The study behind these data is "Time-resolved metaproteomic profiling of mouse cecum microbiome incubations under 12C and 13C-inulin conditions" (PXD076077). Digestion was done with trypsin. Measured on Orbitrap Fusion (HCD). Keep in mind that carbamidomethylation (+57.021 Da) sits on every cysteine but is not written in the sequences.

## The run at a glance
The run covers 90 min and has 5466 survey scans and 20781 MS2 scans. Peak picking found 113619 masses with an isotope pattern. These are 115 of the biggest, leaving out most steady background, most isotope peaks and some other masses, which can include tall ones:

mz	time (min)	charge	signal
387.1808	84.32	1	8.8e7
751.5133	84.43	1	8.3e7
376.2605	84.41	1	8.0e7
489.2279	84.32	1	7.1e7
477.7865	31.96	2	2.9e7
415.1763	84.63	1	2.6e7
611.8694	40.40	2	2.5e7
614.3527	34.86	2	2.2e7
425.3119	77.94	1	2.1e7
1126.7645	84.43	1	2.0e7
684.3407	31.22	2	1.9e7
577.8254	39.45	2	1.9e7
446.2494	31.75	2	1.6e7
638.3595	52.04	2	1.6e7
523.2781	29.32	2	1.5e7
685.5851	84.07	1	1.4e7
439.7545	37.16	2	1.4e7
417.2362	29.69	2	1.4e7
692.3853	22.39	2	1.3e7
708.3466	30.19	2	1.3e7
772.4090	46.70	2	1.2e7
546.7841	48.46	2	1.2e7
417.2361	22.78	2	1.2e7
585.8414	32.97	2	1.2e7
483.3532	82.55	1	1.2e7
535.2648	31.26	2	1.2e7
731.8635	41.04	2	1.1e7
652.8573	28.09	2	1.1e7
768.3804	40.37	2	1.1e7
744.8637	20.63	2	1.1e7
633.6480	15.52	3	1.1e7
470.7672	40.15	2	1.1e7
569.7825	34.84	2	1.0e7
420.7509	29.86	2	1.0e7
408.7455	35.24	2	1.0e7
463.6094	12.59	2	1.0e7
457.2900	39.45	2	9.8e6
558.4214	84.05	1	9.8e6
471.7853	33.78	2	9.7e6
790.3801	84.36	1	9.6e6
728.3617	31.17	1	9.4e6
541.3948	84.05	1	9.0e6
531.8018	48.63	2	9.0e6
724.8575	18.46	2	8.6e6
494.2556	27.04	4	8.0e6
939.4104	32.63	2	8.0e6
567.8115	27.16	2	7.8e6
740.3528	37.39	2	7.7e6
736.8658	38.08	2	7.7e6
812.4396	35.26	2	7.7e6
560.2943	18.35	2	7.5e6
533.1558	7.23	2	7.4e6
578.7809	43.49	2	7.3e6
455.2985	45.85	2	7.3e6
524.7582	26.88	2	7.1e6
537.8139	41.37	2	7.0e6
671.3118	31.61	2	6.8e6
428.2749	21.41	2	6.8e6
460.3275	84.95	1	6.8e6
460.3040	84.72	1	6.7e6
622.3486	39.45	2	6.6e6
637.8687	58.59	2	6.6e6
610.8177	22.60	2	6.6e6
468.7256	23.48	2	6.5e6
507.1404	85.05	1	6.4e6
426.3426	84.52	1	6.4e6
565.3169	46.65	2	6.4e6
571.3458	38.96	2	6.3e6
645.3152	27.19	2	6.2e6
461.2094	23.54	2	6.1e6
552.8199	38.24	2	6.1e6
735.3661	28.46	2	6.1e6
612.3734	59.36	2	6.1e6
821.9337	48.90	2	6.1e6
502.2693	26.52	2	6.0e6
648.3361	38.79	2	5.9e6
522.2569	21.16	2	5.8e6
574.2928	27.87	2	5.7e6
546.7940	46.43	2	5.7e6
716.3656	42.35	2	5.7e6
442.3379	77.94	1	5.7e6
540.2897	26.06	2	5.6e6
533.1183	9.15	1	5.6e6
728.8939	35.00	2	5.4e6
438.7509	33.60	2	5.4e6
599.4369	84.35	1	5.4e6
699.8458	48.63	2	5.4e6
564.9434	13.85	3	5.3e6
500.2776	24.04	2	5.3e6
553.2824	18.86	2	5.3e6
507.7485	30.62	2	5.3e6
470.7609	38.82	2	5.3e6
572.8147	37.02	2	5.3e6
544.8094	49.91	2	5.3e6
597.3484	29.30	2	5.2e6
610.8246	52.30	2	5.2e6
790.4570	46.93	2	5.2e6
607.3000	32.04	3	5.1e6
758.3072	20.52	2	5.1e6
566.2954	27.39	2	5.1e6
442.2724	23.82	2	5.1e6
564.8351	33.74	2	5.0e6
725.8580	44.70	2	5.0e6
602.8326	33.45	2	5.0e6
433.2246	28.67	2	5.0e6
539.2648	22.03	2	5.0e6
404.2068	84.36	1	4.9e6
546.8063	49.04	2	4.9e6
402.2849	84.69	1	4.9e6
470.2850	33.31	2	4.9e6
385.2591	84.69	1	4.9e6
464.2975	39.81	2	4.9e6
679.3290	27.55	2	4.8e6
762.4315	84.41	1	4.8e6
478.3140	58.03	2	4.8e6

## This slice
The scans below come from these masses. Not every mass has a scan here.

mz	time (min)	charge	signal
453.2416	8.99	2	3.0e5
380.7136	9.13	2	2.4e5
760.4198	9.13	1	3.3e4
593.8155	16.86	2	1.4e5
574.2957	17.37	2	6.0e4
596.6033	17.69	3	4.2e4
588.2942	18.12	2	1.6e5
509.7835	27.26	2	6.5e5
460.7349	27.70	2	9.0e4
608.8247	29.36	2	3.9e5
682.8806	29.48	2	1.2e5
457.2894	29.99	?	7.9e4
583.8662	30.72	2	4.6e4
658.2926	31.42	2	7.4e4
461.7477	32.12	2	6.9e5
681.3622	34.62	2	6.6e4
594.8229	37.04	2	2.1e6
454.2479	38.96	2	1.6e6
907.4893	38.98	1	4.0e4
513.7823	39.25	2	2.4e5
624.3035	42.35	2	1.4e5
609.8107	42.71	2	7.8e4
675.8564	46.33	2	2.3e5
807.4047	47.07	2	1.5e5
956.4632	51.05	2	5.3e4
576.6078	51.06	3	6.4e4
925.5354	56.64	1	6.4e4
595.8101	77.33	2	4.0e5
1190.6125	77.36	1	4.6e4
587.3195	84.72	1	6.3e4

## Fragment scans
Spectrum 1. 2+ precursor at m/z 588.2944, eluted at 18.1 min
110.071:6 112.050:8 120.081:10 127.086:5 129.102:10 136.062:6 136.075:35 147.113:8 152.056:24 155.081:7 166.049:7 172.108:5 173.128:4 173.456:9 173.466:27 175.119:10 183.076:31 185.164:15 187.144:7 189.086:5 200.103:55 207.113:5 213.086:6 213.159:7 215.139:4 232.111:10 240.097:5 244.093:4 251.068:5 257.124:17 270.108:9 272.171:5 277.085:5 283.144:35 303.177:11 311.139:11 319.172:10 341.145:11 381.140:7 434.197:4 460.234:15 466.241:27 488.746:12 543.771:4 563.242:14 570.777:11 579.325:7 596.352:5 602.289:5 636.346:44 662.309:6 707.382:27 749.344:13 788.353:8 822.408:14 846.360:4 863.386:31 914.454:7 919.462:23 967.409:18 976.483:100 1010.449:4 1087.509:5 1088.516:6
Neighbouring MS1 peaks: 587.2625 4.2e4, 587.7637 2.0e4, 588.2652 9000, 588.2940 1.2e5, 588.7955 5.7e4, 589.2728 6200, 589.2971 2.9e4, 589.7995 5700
Proposed peptide: AQGPDAGLYGAR - low; AQGPDAGIYGAR - low
Ion assignments (first sequence): 976.483 = y10 | 200.103 = b2 | 636.346 = y6 | 136.075 = imm. Y | 183.076 = b2-17 | 707.382 = y7 | 466.241 = y4 | 919.462 = y9 | 257.124 = b3 | 460.234 = y9^2+ | 822.408 = y8 | 488.746 = y10^2+ | 303.177 = y3 | 341.145 = int GPDA | 175.119 = y1 | 270.108 = int GPD | 579.325 = y5 | 155.081 = int GP | 213.086 = int PD | 1088.516 = y11-17 13C | 240.097 = b3-17 | 172.108 = a2 | 1087.509 = y11-17 | 127.086 = int GP-28 | 543.771 = y11-18^2+ | 244.093 = int DAG

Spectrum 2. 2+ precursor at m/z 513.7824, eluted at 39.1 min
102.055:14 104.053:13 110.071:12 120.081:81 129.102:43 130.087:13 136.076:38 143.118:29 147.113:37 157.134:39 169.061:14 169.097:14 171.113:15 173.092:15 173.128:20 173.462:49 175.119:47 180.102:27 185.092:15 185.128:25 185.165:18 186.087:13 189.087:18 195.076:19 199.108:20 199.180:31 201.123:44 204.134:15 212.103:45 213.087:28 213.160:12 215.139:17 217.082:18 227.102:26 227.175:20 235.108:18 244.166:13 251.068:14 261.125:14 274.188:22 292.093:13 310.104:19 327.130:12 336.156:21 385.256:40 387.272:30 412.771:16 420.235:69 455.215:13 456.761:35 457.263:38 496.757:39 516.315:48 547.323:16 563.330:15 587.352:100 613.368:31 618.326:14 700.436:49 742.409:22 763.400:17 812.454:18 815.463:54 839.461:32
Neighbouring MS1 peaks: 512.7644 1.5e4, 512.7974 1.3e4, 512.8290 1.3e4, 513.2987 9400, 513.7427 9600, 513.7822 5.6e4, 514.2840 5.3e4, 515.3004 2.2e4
Proposed peptide: NPDIAELVR - high
Ion assignments: 587.352 = y5 | 815.463 = y7 | 700.436 = y6 | 516.315 = y4 | 175.119 = y1 | 212.103 = b2 | 457.263 = y8^2+ 13C | 456.761 = y8^2+ | 387.272 = y3 | 274.188 = y2 | 310.104 = b3-17 | 195.076 = b2-17 | 102.055 = imm. E | 327.130 = b3

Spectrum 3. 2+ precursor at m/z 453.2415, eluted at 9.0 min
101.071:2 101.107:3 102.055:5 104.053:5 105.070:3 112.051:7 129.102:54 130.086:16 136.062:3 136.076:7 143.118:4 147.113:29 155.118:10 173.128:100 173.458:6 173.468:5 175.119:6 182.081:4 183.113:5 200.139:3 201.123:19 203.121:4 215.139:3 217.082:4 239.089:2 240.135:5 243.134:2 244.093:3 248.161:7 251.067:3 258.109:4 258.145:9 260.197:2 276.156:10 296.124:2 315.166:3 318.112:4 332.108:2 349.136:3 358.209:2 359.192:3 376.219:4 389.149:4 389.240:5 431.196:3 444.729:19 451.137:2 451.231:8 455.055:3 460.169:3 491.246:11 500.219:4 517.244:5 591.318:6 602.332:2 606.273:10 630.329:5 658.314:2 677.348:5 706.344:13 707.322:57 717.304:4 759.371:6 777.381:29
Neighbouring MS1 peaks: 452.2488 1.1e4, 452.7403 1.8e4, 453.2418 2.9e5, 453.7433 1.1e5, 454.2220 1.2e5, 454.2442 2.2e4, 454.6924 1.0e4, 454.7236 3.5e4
Proposed peptide: KAADMLEK - fairly high; KADAMLEK - very low
Ion assignments (first sequence): 129.102 = y1-18 | 777.381 = y7 | 147.113 = y1 | 444.729 = parent-17^2+ | 130.086 = y1-17 | 706.344 = y6 | 276.156 = y2 | 258.145 = y2-18 | 759.371 = b7 | 630.329 = b6 | 389.240 = y3 | 517.244 = b5 | 102.055 = imm. E | 104.053 = imm. M | 183.113 = b2-17 | 258.109 = int AAD | 318.112 = int ADM | 389.149 = int AADM | 500.219 = b5-17 | 200.139 = b2 | 101.107 = a1 | 431.196 = int ADML | 602.332 = a6

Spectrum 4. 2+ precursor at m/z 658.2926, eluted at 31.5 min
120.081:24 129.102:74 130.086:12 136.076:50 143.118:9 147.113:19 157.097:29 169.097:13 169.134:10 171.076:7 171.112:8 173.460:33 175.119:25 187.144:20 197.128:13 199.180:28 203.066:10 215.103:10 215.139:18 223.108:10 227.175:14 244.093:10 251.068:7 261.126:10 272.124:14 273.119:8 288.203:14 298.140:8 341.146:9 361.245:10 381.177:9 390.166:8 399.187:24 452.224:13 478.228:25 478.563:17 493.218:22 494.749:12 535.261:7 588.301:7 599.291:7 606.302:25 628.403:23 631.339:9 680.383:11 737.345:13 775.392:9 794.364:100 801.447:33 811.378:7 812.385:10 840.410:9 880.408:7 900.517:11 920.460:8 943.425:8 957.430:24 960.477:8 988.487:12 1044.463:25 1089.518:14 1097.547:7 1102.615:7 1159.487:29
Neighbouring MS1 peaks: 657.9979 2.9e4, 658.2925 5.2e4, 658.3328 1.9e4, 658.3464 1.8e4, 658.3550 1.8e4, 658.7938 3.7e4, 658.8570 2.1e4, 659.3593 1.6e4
Proposed peptide: GVDSYGMICSAR - high
Ion assignments: 794.364 = y7 | 129.102 = a2 | 136.076 = imm. Y | 1159.487 = y10 | 157.097 = b2 | 606.302 = y5 | 1044.463 = y9 | 175.119 = y1 | 957.430 = y8 | 493.218 = y4 | 272.124 = b3 | 737.345 = y6 | 203.066 = int DS | 215.103 = int VD | 341.146 = b4-18

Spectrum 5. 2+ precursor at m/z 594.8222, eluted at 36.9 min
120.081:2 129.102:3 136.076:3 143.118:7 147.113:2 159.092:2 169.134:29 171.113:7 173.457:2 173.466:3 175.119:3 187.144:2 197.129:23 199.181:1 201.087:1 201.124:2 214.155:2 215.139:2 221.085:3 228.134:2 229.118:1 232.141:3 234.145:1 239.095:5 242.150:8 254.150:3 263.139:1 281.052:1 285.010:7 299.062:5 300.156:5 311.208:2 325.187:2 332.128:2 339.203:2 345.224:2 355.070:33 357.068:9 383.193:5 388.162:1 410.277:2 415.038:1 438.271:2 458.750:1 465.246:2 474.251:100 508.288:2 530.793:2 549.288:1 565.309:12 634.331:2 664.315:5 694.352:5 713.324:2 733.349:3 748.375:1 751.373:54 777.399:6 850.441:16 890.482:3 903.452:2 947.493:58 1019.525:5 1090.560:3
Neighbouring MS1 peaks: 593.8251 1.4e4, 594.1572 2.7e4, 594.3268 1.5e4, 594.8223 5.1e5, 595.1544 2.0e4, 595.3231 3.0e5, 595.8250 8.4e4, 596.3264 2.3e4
Proposed peptide: AGIPVGEGYIGR - high
Ion assignments: 474.251 = y9^2+ | 947.493 = y9 | 751.373 = y7 | 169.134 = int PV-28 | 197.129 = int PV | 850.441 = y8 | 565.309 = y5 | 242.150 = b3 | 171.113 = int GI | 143.118 = int GI-28 | 694.352 = y6 | 383.193 = int PVGE | 136.076 = imm. Y | 254.150 = int PVG | 232.141 = y2 | 175.119 = y1 | 465.246 = y9-18^2+ | 339.203 = b4 | 345.224 = y3 | 530.793 = y10^2+ | 508.288 = y4 | 410.277 = a5 | 438.271 = b5 | 214.155 = a3 | 311.208 = a4

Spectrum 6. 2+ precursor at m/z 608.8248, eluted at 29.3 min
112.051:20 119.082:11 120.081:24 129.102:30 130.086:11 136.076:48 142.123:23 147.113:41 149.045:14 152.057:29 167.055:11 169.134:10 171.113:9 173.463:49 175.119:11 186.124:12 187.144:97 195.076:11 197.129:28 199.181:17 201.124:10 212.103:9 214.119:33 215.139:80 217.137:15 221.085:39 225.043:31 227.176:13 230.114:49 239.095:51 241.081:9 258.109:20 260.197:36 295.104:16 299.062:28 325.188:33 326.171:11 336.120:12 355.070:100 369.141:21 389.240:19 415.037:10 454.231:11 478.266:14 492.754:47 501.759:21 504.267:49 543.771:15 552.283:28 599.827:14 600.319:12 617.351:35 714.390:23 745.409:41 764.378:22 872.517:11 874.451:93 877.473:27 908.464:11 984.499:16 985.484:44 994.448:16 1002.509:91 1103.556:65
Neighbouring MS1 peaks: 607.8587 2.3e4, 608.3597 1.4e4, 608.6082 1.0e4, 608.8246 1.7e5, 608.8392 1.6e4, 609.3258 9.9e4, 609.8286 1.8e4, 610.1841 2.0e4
Proposed peptide: ITQEQIDELK - high
Ion assignments: 187.144 = a2 | 874.451 = y7 | 1002.509 = y8 | 215.139 = b2 | 1103.556 = y9 | 230.114 = int TQ | 504.267 = y4 | 492.754 = y8-18^2+ | 985.484 = y8-17 | 147.113 = y1 | 745.409 = y6 | 260.197 = y2 | 617.351 = y5 | 325.188 = b3-18 | 129.102 = y1-18 | 197.129 = b2-18 | 552.283 = y9^2+ | 501.759 = y8^2+ | 258.109 = int QE | 389.240 = y3 | 984.499 = y8-18 | 543.771 = y9-17^2+ | 326.171 = b3-17 | 130.086 = y1-17 | 454.231 = b4-18 | 212.103 = int TQ-18

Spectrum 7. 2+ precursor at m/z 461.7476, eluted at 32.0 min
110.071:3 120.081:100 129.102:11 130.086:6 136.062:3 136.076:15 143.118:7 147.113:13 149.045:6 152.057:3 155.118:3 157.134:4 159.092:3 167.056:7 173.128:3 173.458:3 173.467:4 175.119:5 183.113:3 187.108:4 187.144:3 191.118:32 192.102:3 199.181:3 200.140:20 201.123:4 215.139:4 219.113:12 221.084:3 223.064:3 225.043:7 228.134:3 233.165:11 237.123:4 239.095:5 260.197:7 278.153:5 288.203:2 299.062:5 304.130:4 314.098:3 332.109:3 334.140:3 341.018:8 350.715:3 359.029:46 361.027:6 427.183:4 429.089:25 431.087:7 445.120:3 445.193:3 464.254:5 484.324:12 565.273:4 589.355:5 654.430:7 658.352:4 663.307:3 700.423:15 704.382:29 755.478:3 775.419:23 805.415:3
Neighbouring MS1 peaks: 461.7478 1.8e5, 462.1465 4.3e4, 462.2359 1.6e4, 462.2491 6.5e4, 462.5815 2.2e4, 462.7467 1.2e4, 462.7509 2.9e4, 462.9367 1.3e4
Proposed peptide: FADESLLK - fairly high
Ion assignments: 120.081 = imm. F | 191.118 = a2 | 704.382 = y6 | 775.419 = y7 | 147.113 = y1 | 219.113 = b2 | 129.102 = y1-18 | 260.197 = y2 | 130.086 = y1-17 | 589.355 = y5 | 201.123 = int SL | 183.113 = int SL-18 | 332.109 = int DES | 314.098 = int DES-18 | 445.193 = int DESL | 334.140 = b3 | 173.128 = int SL-28

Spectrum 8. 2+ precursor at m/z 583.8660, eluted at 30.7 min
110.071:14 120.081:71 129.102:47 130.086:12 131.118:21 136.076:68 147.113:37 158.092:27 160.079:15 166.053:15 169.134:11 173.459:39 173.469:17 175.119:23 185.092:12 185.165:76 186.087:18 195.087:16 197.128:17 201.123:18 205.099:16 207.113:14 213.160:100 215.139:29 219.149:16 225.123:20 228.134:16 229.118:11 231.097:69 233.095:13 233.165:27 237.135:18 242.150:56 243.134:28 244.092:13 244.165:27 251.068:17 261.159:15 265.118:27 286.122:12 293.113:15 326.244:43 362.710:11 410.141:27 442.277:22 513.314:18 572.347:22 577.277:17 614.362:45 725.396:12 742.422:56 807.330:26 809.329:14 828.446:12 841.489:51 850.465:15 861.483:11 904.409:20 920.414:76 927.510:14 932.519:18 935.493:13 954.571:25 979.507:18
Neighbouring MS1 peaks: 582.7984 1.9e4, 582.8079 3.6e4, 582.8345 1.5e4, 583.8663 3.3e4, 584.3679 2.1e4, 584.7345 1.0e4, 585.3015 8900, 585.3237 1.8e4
Proposed peptide: IVIVQTAPAVR - high
Ion assignments: 213.160 = b2 | 185.165 = a2 | 742.422 = y7 | 841.489 = y8 | 614.362 = y6 | 326.244 = b3 | 158.092 = y1-17 | 954.571 = y9 | 175.119 = y1 | 442.277 = y4 | 513.314 = y5 | 725.396 = y7-17 | 362.710 = y7-18^2+

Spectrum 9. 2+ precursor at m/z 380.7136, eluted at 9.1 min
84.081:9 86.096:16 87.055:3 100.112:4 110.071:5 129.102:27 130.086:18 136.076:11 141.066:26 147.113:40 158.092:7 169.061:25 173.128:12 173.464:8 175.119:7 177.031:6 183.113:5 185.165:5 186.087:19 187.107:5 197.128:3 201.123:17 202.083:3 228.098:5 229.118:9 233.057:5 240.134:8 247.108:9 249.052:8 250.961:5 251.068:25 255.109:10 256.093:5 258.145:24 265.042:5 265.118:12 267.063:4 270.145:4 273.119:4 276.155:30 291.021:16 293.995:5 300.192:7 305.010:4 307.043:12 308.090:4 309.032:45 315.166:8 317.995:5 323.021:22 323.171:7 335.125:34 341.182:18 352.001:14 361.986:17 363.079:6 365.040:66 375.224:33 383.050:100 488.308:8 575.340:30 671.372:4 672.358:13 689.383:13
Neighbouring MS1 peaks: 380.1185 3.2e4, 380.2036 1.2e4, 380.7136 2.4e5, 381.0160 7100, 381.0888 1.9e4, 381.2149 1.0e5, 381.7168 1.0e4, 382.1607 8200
Proposed peptide: ANSLVEK - high
Ion assignments: 147.113 = y1 | 375.224 = y3 | 276.155 = y2 | 575.340 = y5 | 129.102 = y1-18 | 169.061 = b2-17 | 258.145 = y2-18 | 186.087 = b2 | 130.086 = y1-17 | 86.096 = imm. L/I | 672.358 = y6-17 | 689.383 = y6 | 255.109 = b3-18 | 84.081 = imm. K-17 | 488.308 = y4 | 315.166 = int NSL | 300.192 = int SLV | 158.092 = a2 | 256.093 = b3-17 | 273.119 = b3 | 671.372 = y6-18 | 87.055 = imm. N

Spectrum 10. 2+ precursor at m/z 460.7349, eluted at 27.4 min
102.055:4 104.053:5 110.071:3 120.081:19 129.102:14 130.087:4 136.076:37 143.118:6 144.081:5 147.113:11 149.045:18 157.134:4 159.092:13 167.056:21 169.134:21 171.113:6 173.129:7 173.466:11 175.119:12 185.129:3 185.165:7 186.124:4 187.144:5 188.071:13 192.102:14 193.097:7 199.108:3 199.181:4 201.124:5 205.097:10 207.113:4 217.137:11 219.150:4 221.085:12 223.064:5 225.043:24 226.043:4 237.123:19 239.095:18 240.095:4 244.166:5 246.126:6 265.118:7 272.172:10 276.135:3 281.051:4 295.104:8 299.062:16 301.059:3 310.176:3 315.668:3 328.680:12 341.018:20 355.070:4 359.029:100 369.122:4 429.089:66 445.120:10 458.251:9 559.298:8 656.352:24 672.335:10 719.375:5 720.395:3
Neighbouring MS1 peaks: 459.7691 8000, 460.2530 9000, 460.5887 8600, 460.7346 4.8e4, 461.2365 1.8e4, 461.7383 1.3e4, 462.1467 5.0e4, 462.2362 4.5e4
Proposed peptide: YTPTWPR - medium
Ion assignments: 136.076 = imm. Y | 656.352 = y5 | 237.123 = a2 | 159.092 = imm. W | 328.680 = y5^2+ | 175.119 = y1 | 272.172 = y2 | 458.251 = y3 | 559.298 = y4 | 265.118 = b2

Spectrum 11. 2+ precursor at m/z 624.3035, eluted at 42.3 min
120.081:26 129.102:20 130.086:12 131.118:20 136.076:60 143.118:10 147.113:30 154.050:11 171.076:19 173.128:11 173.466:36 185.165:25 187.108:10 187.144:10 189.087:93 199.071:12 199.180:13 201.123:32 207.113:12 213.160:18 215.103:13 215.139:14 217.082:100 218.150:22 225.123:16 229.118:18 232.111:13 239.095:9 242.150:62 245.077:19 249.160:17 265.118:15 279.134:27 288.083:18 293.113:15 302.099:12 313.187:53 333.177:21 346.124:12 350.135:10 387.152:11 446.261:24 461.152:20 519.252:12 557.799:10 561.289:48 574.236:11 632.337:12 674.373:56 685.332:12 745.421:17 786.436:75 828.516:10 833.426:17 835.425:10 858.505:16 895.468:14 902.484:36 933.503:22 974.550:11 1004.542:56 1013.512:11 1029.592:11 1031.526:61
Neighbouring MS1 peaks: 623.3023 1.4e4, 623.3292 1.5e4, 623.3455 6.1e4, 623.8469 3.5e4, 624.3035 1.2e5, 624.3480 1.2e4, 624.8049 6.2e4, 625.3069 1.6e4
Proposed peptide: SEEDLIDLDAK - high
Ion assignments: 217.082 = b2 | 189.087 = a2 | 1031.526 = y9 | 674.373 = y6 | 561.289 = y5 | 902.484 = y8 | 201.123 = y2-17 | 147.113 = y1 | 446.261 = y4 | 218.150 = y2 | 333.177 = y3 | 461.152 = b4 | 129.102 = y1-18 | 130.086 = y1-17 | 199.071 = b2-18 | 346.124 = b3 | 574.236 = b5 | 1013.512 = y9-18

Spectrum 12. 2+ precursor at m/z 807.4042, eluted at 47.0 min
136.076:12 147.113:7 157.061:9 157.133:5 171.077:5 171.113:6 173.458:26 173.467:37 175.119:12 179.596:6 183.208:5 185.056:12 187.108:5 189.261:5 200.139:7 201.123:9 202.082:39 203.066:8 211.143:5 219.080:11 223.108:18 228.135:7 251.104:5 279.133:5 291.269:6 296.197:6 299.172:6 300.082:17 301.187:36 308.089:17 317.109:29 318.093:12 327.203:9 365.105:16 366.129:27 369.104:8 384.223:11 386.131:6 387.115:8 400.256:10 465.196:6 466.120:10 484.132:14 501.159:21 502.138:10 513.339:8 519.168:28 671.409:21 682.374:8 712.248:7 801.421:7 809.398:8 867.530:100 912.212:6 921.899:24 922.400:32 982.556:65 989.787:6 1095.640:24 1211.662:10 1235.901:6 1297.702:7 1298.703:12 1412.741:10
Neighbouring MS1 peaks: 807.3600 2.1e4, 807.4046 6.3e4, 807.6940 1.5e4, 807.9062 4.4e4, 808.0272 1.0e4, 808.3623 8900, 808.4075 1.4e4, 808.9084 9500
Proposed peptide: SNDSDIDPVGTLVGPK - high
Ion assignments: 867.530 = y9 | 982.556 = y10 | 202.082 = b2 | 301.187 = y3 | 317.109 = b3 | 519.168 = b5 | 1095.640 = y11 | 671.409 = y7 | 501.159 = b5-18 | 300.082 = b3-17 | 318.093 = int DSD | 185.056 = b2-17 | 400.256 = y4 | 502.138 = b5-17 | 513.339 = y5 | 387.115 = b4-17 | 203.066 = int DS | 1297.702 = y13 | 147.113 = y1 | 386.131 = b4-18

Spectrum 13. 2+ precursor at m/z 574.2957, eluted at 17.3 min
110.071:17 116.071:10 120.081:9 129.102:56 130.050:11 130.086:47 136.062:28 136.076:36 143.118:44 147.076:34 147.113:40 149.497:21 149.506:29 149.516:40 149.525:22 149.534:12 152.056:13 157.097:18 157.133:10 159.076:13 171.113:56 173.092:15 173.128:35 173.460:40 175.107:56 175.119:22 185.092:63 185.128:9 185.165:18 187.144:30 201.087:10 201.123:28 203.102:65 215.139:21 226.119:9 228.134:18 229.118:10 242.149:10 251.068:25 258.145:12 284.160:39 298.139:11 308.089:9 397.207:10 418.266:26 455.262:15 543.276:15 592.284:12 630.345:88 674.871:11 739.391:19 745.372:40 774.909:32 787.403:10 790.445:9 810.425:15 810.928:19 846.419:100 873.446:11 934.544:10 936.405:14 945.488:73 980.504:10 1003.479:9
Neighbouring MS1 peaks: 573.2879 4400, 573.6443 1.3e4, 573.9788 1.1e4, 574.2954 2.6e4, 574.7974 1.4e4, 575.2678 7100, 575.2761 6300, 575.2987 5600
Proposed peptide: TTVTDPDTGLK - high
Ion assignments: 846.419 = y8 | 630.345 = y6 | 945.488 = y9 | 203.102 = b2 | 185.092 = b2-18 | 129.102 = y1-18 | 175.107 = a2 | 130.086 = y1-17 | 745.372 = y7 | 147.113 = y1 | 284.160 = b3-18 | 418.266 = y4 | 258.145 = y5-18^2+

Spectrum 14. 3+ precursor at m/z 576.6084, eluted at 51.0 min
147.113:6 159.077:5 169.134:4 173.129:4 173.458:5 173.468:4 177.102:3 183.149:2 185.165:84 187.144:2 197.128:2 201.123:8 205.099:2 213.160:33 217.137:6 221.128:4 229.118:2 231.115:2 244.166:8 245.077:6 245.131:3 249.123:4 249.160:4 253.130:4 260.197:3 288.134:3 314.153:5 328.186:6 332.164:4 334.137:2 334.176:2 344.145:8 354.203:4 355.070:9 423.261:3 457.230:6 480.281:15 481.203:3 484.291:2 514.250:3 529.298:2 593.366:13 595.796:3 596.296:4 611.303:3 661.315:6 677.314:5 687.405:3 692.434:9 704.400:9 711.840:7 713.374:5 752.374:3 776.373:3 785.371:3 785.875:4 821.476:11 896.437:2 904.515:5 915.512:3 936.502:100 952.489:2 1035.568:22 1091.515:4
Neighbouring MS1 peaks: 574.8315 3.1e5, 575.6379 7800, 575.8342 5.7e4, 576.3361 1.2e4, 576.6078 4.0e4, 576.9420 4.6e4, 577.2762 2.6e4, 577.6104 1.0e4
Proposed peptide: GTFTMVFDHYSPTPK - fairly high
Ion assignments: 244.166 = y2 | 711.840 = y12^2+ | 147.113 = y1 | 661.315 = y11^2+ | 328.186 = y3-17 | 159.077 = b2 | 785.875 = y13^2+ 13C | 1091.515 = y9 | 288.134 = b3-18 | 785.371 = y13^2+ | 776.373 = y13-18^2+ | 595.796 = y10^2+ | 529.298 = y5

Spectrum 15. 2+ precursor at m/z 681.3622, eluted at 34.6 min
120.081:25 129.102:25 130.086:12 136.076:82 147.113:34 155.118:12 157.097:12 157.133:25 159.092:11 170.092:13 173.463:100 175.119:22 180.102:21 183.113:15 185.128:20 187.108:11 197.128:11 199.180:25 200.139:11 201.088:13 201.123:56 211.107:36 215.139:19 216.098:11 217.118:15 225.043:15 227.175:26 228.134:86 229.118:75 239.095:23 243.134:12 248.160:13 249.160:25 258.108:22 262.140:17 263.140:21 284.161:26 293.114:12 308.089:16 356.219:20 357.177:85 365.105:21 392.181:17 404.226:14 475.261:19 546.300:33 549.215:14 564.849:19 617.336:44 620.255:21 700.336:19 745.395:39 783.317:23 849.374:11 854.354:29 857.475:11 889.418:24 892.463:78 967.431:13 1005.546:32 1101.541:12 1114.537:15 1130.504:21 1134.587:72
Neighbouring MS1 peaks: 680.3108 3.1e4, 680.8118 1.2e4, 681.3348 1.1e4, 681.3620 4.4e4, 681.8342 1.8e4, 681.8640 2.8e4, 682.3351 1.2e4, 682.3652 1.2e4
Proposed peptide: VQEIFQAAAATGR - high
Ion assignments: 228.134 = b2 | 357.177 = b3 | 892.463 = y9 | 1134.587 = y11 | 745.395 = b6 | 211.107 = b2-17 | 546.300 = y6 | 1005.546 = y10 | 120.081 = imm. F | 175.119 = y1 | 475.261 = y5 | 404.226 = y4 | 200.139 = a2

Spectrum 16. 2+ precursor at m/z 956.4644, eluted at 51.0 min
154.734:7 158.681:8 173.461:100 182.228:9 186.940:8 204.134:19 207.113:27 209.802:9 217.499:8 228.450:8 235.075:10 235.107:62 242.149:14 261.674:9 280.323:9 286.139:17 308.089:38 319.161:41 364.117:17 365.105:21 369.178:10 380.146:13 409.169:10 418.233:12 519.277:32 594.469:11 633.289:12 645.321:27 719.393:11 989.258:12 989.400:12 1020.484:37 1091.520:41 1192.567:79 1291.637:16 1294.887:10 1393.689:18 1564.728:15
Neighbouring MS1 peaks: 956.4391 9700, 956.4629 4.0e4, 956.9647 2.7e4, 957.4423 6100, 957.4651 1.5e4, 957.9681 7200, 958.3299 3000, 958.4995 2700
Proposed peptide: YALADTVSAGEDSITVDGK - high
Ion assignments: 235.107 = b2 | 319.161 = y3 | 1091.520 = y11 | 1020.484 = y10 | 519.277 = y5 | 207.113 = a2 | 204.134 = y2 | 1564.728 = y16 | 418.233 = y4 | 719.393 = y7

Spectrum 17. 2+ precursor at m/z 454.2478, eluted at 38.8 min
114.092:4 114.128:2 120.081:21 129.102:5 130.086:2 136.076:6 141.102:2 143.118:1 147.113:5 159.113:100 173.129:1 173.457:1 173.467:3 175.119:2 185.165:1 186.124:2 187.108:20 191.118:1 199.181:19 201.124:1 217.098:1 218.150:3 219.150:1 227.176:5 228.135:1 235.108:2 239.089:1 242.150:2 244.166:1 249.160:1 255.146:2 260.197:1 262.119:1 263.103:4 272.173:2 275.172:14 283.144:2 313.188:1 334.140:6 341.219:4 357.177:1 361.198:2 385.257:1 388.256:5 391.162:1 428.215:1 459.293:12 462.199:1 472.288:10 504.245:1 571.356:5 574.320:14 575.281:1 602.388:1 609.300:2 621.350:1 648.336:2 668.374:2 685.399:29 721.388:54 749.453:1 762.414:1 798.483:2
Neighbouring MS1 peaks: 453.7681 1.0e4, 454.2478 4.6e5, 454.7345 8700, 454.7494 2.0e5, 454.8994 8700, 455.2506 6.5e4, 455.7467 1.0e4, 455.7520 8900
Proposed peptide: SVFDALGAK - high
Ion assignments: 159.113 = a2 | 721.388 = y7 | 120.081 = imm. F | 187.108 = b2 | 275.172 = y3 | 574.320 = y6 | 459.293 = y5 | 334.140 = int FDA | 388.256 = y4 | 129.102 = y1-18 | 147.113 = y1 | 263.103 = int FD | 218.150 = y2 | 235.108 = int FD-28 | 130.086 = y1-17 | 361.198 = y7^2+ | 242.150 = int ALG | 201.124 = y2-17 | 357.177 = int DALG | 313.188 = int ALGA

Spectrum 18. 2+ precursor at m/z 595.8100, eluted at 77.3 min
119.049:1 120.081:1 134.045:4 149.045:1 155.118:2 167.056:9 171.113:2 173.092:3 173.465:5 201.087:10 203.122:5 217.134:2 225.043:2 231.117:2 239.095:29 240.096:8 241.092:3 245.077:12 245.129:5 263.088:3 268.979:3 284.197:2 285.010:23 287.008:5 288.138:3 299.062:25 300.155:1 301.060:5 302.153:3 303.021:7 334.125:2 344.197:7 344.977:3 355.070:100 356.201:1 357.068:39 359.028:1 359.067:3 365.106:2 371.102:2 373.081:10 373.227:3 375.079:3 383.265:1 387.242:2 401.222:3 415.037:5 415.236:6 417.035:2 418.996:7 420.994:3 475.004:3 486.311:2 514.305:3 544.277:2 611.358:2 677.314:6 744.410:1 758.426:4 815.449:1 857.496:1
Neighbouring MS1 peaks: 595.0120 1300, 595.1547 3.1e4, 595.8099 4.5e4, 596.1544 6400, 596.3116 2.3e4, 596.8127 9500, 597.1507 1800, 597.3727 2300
Proposed peptide: VMGLLPFVAED - fairly high
Ion assignments: 245.077 = y2-18 | 677.314 = y6 | 203.122 = a2 | 134.045 = y1 | 758.426 = b7 | 373.227 = a4 | 514.305 = b5 | 288.138 = b3 | 401.222 = b4 | 263.088 = y2 | 334.125 = y3 | 486.311 = a5 | 231.117 = b2 | 611.358 = b6 | 120.081 = imm. F | 857.496 = b8

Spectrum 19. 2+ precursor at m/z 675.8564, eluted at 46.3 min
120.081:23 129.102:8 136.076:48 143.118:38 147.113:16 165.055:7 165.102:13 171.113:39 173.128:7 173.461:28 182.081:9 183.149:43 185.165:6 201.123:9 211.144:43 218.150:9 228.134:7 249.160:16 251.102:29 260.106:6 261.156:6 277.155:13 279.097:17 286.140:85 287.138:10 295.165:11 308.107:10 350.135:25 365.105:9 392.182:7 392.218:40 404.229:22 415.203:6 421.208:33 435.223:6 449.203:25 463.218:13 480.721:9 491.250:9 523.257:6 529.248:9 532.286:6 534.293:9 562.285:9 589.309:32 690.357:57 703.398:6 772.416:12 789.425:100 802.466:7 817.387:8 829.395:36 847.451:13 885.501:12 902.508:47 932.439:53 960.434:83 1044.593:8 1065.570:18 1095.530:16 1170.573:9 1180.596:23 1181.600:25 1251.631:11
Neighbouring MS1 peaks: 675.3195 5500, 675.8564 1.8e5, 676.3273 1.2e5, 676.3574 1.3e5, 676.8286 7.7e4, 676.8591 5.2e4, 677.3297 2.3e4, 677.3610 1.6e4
Proposed peptide: VADYIVTGQWAK - high
Ion assignments: 789.425 = y7 | 286.140 = b3 | 690.357 = y6 | 136.076 = imm. Y | 902.508 = y8 | 171.113 = b2 | 143.118 = a2 | 421.208 = a4 | 589.309 = y5 | 251.102 = int DY-28 | 350.135 = int ADY | 1181.600 = y10 13C | 449.203 = b4 | 1180.596 = y10 | 404.229 = y3 | 1065.570 = y9 | 279.097 = int DY | 249.160 = int YI-28 | 147.113 = y1 | 277.155 = int YI | 463.218 = int ADYI | 1251.631 = y11 | 201.123 = y2-17 | 218.150 = y2 | 562.285 = b5 | 534.293 = a5 | 491.250 = int DYIV | 129.102 = y1-18 | 392.182 = int DYI | 532.286 = y4

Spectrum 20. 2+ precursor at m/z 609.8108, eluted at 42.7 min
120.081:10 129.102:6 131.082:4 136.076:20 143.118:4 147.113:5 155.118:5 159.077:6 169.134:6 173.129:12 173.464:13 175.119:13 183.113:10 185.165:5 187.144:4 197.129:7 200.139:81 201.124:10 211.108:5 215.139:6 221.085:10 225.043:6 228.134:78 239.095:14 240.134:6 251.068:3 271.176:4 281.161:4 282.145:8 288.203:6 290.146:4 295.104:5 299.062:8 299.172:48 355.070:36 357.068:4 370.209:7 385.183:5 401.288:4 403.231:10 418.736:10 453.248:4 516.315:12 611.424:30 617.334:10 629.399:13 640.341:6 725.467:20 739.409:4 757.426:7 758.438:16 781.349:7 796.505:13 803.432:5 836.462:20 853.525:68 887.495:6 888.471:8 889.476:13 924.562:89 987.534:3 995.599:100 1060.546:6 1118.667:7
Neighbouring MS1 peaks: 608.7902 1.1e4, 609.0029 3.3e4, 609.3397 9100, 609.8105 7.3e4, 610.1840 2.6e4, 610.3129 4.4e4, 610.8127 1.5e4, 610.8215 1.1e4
Proposed peptide: no peptide assigned

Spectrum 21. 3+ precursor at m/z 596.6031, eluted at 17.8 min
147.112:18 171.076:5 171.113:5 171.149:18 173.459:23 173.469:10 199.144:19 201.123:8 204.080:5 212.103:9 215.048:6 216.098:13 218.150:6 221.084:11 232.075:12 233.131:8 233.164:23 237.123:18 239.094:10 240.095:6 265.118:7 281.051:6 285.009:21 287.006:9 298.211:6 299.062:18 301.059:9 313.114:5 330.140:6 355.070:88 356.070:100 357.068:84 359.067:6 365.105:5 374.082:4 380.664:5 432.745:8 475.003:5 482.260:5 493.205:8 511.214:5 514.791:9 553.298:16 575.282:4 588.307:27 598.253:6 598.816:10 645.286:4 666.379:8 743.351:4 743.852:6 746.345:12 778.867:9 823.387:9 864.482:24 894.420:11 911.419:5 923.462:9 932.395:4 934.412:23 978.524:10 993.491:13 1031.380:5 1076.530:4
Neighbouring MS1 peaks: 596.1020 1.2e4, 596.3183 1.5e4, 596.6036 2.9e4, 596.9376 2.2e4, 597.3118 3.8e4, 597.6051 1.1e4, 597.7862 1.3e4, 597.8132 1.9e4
Proposed peptide: ACAPVHAGFMGGGGNQEK - fairly high
Ion assignments: 147.112 = y1 | 746.345 = y8 | 232.075 = b2 | 778.867 = y16^2+ | 598.253 = b13-18^2+ | 743.852 = y15^2+ 13C | 911.419 = b9 | 204.080 = a2 | 575.282 = y5 | 645.286 = y13^2+ | 743.351 = y15^2+

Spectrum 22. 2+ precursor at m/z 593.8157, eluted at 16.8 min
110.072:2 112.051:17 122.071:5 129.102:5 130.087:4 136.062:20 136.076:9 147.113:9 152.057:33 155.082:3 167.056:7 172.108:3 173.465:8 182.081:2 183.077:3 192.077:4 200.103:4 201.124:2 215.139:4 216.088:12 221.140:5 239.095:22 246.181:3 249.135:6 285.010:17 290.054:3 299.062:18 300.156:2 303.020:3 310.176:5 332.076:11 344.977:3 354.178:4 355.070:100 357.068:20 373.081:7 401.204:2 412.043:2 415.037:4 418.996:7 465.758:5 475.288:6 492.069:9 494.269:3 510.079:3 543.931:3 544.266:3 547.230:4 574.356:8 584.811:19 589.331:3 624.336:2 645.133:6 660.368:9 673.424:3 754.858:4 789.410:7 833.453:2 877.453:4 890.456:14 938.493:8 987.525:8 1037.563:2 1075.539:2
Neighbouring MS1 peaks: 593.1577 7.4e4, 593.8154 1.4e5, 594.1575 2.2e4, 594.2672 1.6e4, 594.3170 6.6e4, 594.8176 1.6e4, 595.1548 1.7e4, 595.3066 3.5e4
Proposed peptide: QAGPCVVTQVK - high
Ion assignments: 584.811 = parent-18^2+ | 147.113 = y1 | 574.356 = y5 | 987.525 = y9 | 475.288 = y4 | 129.102 = y1-18 | 465.758 = y8^2+ | 130.087 = y1-17 | 200.103 = b2 | 354.178 = b4 | 246.181 = y2 | 172.108 = a2 | 673.424 = y6 | 494.269 = y9^2+ | 183.077 = b2-17 | 833.453 = y7

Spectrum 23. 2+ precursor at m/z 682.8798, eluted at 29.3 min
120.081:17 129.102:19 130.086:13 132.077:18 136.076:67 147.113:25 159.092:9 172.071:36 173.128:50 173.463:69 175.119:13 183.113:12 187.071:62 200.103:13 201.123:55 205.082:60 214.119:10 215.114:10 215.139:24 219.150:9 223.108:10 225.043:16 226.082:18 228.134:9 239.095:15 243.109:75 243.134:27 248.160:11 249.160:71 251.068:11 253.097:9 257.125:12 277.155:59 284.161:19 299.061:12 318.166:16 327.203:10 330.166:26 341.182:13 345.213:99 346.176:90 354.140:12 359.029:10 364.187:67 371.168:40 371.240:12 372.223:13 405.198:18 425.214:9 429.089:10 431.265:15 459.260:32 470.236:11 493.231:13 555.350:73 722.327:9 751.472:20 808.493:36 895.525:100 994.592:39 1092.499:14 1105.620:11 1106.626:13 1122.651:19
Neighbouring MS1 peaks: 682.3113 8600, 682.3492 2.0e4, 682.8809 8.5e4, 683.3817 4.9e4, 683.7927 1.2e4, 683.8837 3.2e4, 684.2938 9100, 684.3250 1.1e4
Proposed peptide: NGAQVSGPVPLPTK - high
Ion assignments: 895.525 = y9 | 345.213 = y3 | 243.109 = b3 | 555.350 = y5 | 371.168 = b4 | 994.592 = y10 | 808.493 = y8 | 172.071 = b2 | 147.113 = y1 | 751.472 = y7 | 129.102 = y1-18 | 1122.651 = y11 | 226.082 = b3-17 | 130.086 = y1-17 | 1106.626 = y11-17 13C | 341.182 = int VSGP | 354.140 = b4-17 | 257.125 = int GAQ | 470.236 = b5 | 248.160 = y2 | 1105.620 = y11-17 | 327.203 = y3-18 | 215.114 = a3

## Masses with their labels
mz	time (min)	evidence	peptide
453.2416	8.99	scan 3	KAADMLEK
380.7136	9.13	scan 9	ANSLVEK
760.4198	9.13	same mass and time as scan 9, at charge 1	ANSLVEK
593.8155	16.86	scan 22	QAGPCVVTQVK
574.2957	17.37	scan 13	TTVTDPDTGLK
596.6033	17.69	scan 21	ACAPVHAGFMGGGGNQEK
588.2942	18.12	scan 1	AQGPDAGLYGAR (I or L uncertain)
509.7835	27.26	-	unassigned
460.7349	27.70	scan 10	YTPTWPR (uncertain)
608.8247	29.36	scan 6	ITQEQIDELK
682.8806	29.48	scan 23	NGAQVSGPVPLPTK
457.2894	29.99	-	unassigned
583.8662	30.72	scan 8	IVIVQTAPAVR
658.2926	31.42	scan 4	GVDSYGMICSAR
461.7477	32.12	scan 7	FADESLLK
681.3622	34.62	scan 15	VQEIFQAAAATGR
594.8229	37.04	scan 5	AGIPVGEGYIGR
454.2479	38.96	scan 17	SVFDALGAK
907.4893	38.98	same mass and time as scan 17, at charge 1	SVFDALGAK
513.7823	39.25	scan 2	NPDIAELVR
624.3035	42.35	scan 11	SEEDLIDLDAK
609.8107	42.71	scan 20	unassigned
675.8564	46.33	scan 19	VADYIVTGQWAK
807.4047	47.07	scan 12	SNDSDIDPVGTLVGPK
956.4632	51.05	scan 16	YALADTVSAGEDSITVDGK
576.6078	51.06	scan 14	GTFTMVFDHYSPTPK
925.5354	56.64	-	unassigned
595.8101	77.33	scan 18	VMGLLPFVAED
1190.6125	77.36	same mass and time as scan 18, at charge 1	VMGLLPFVAED
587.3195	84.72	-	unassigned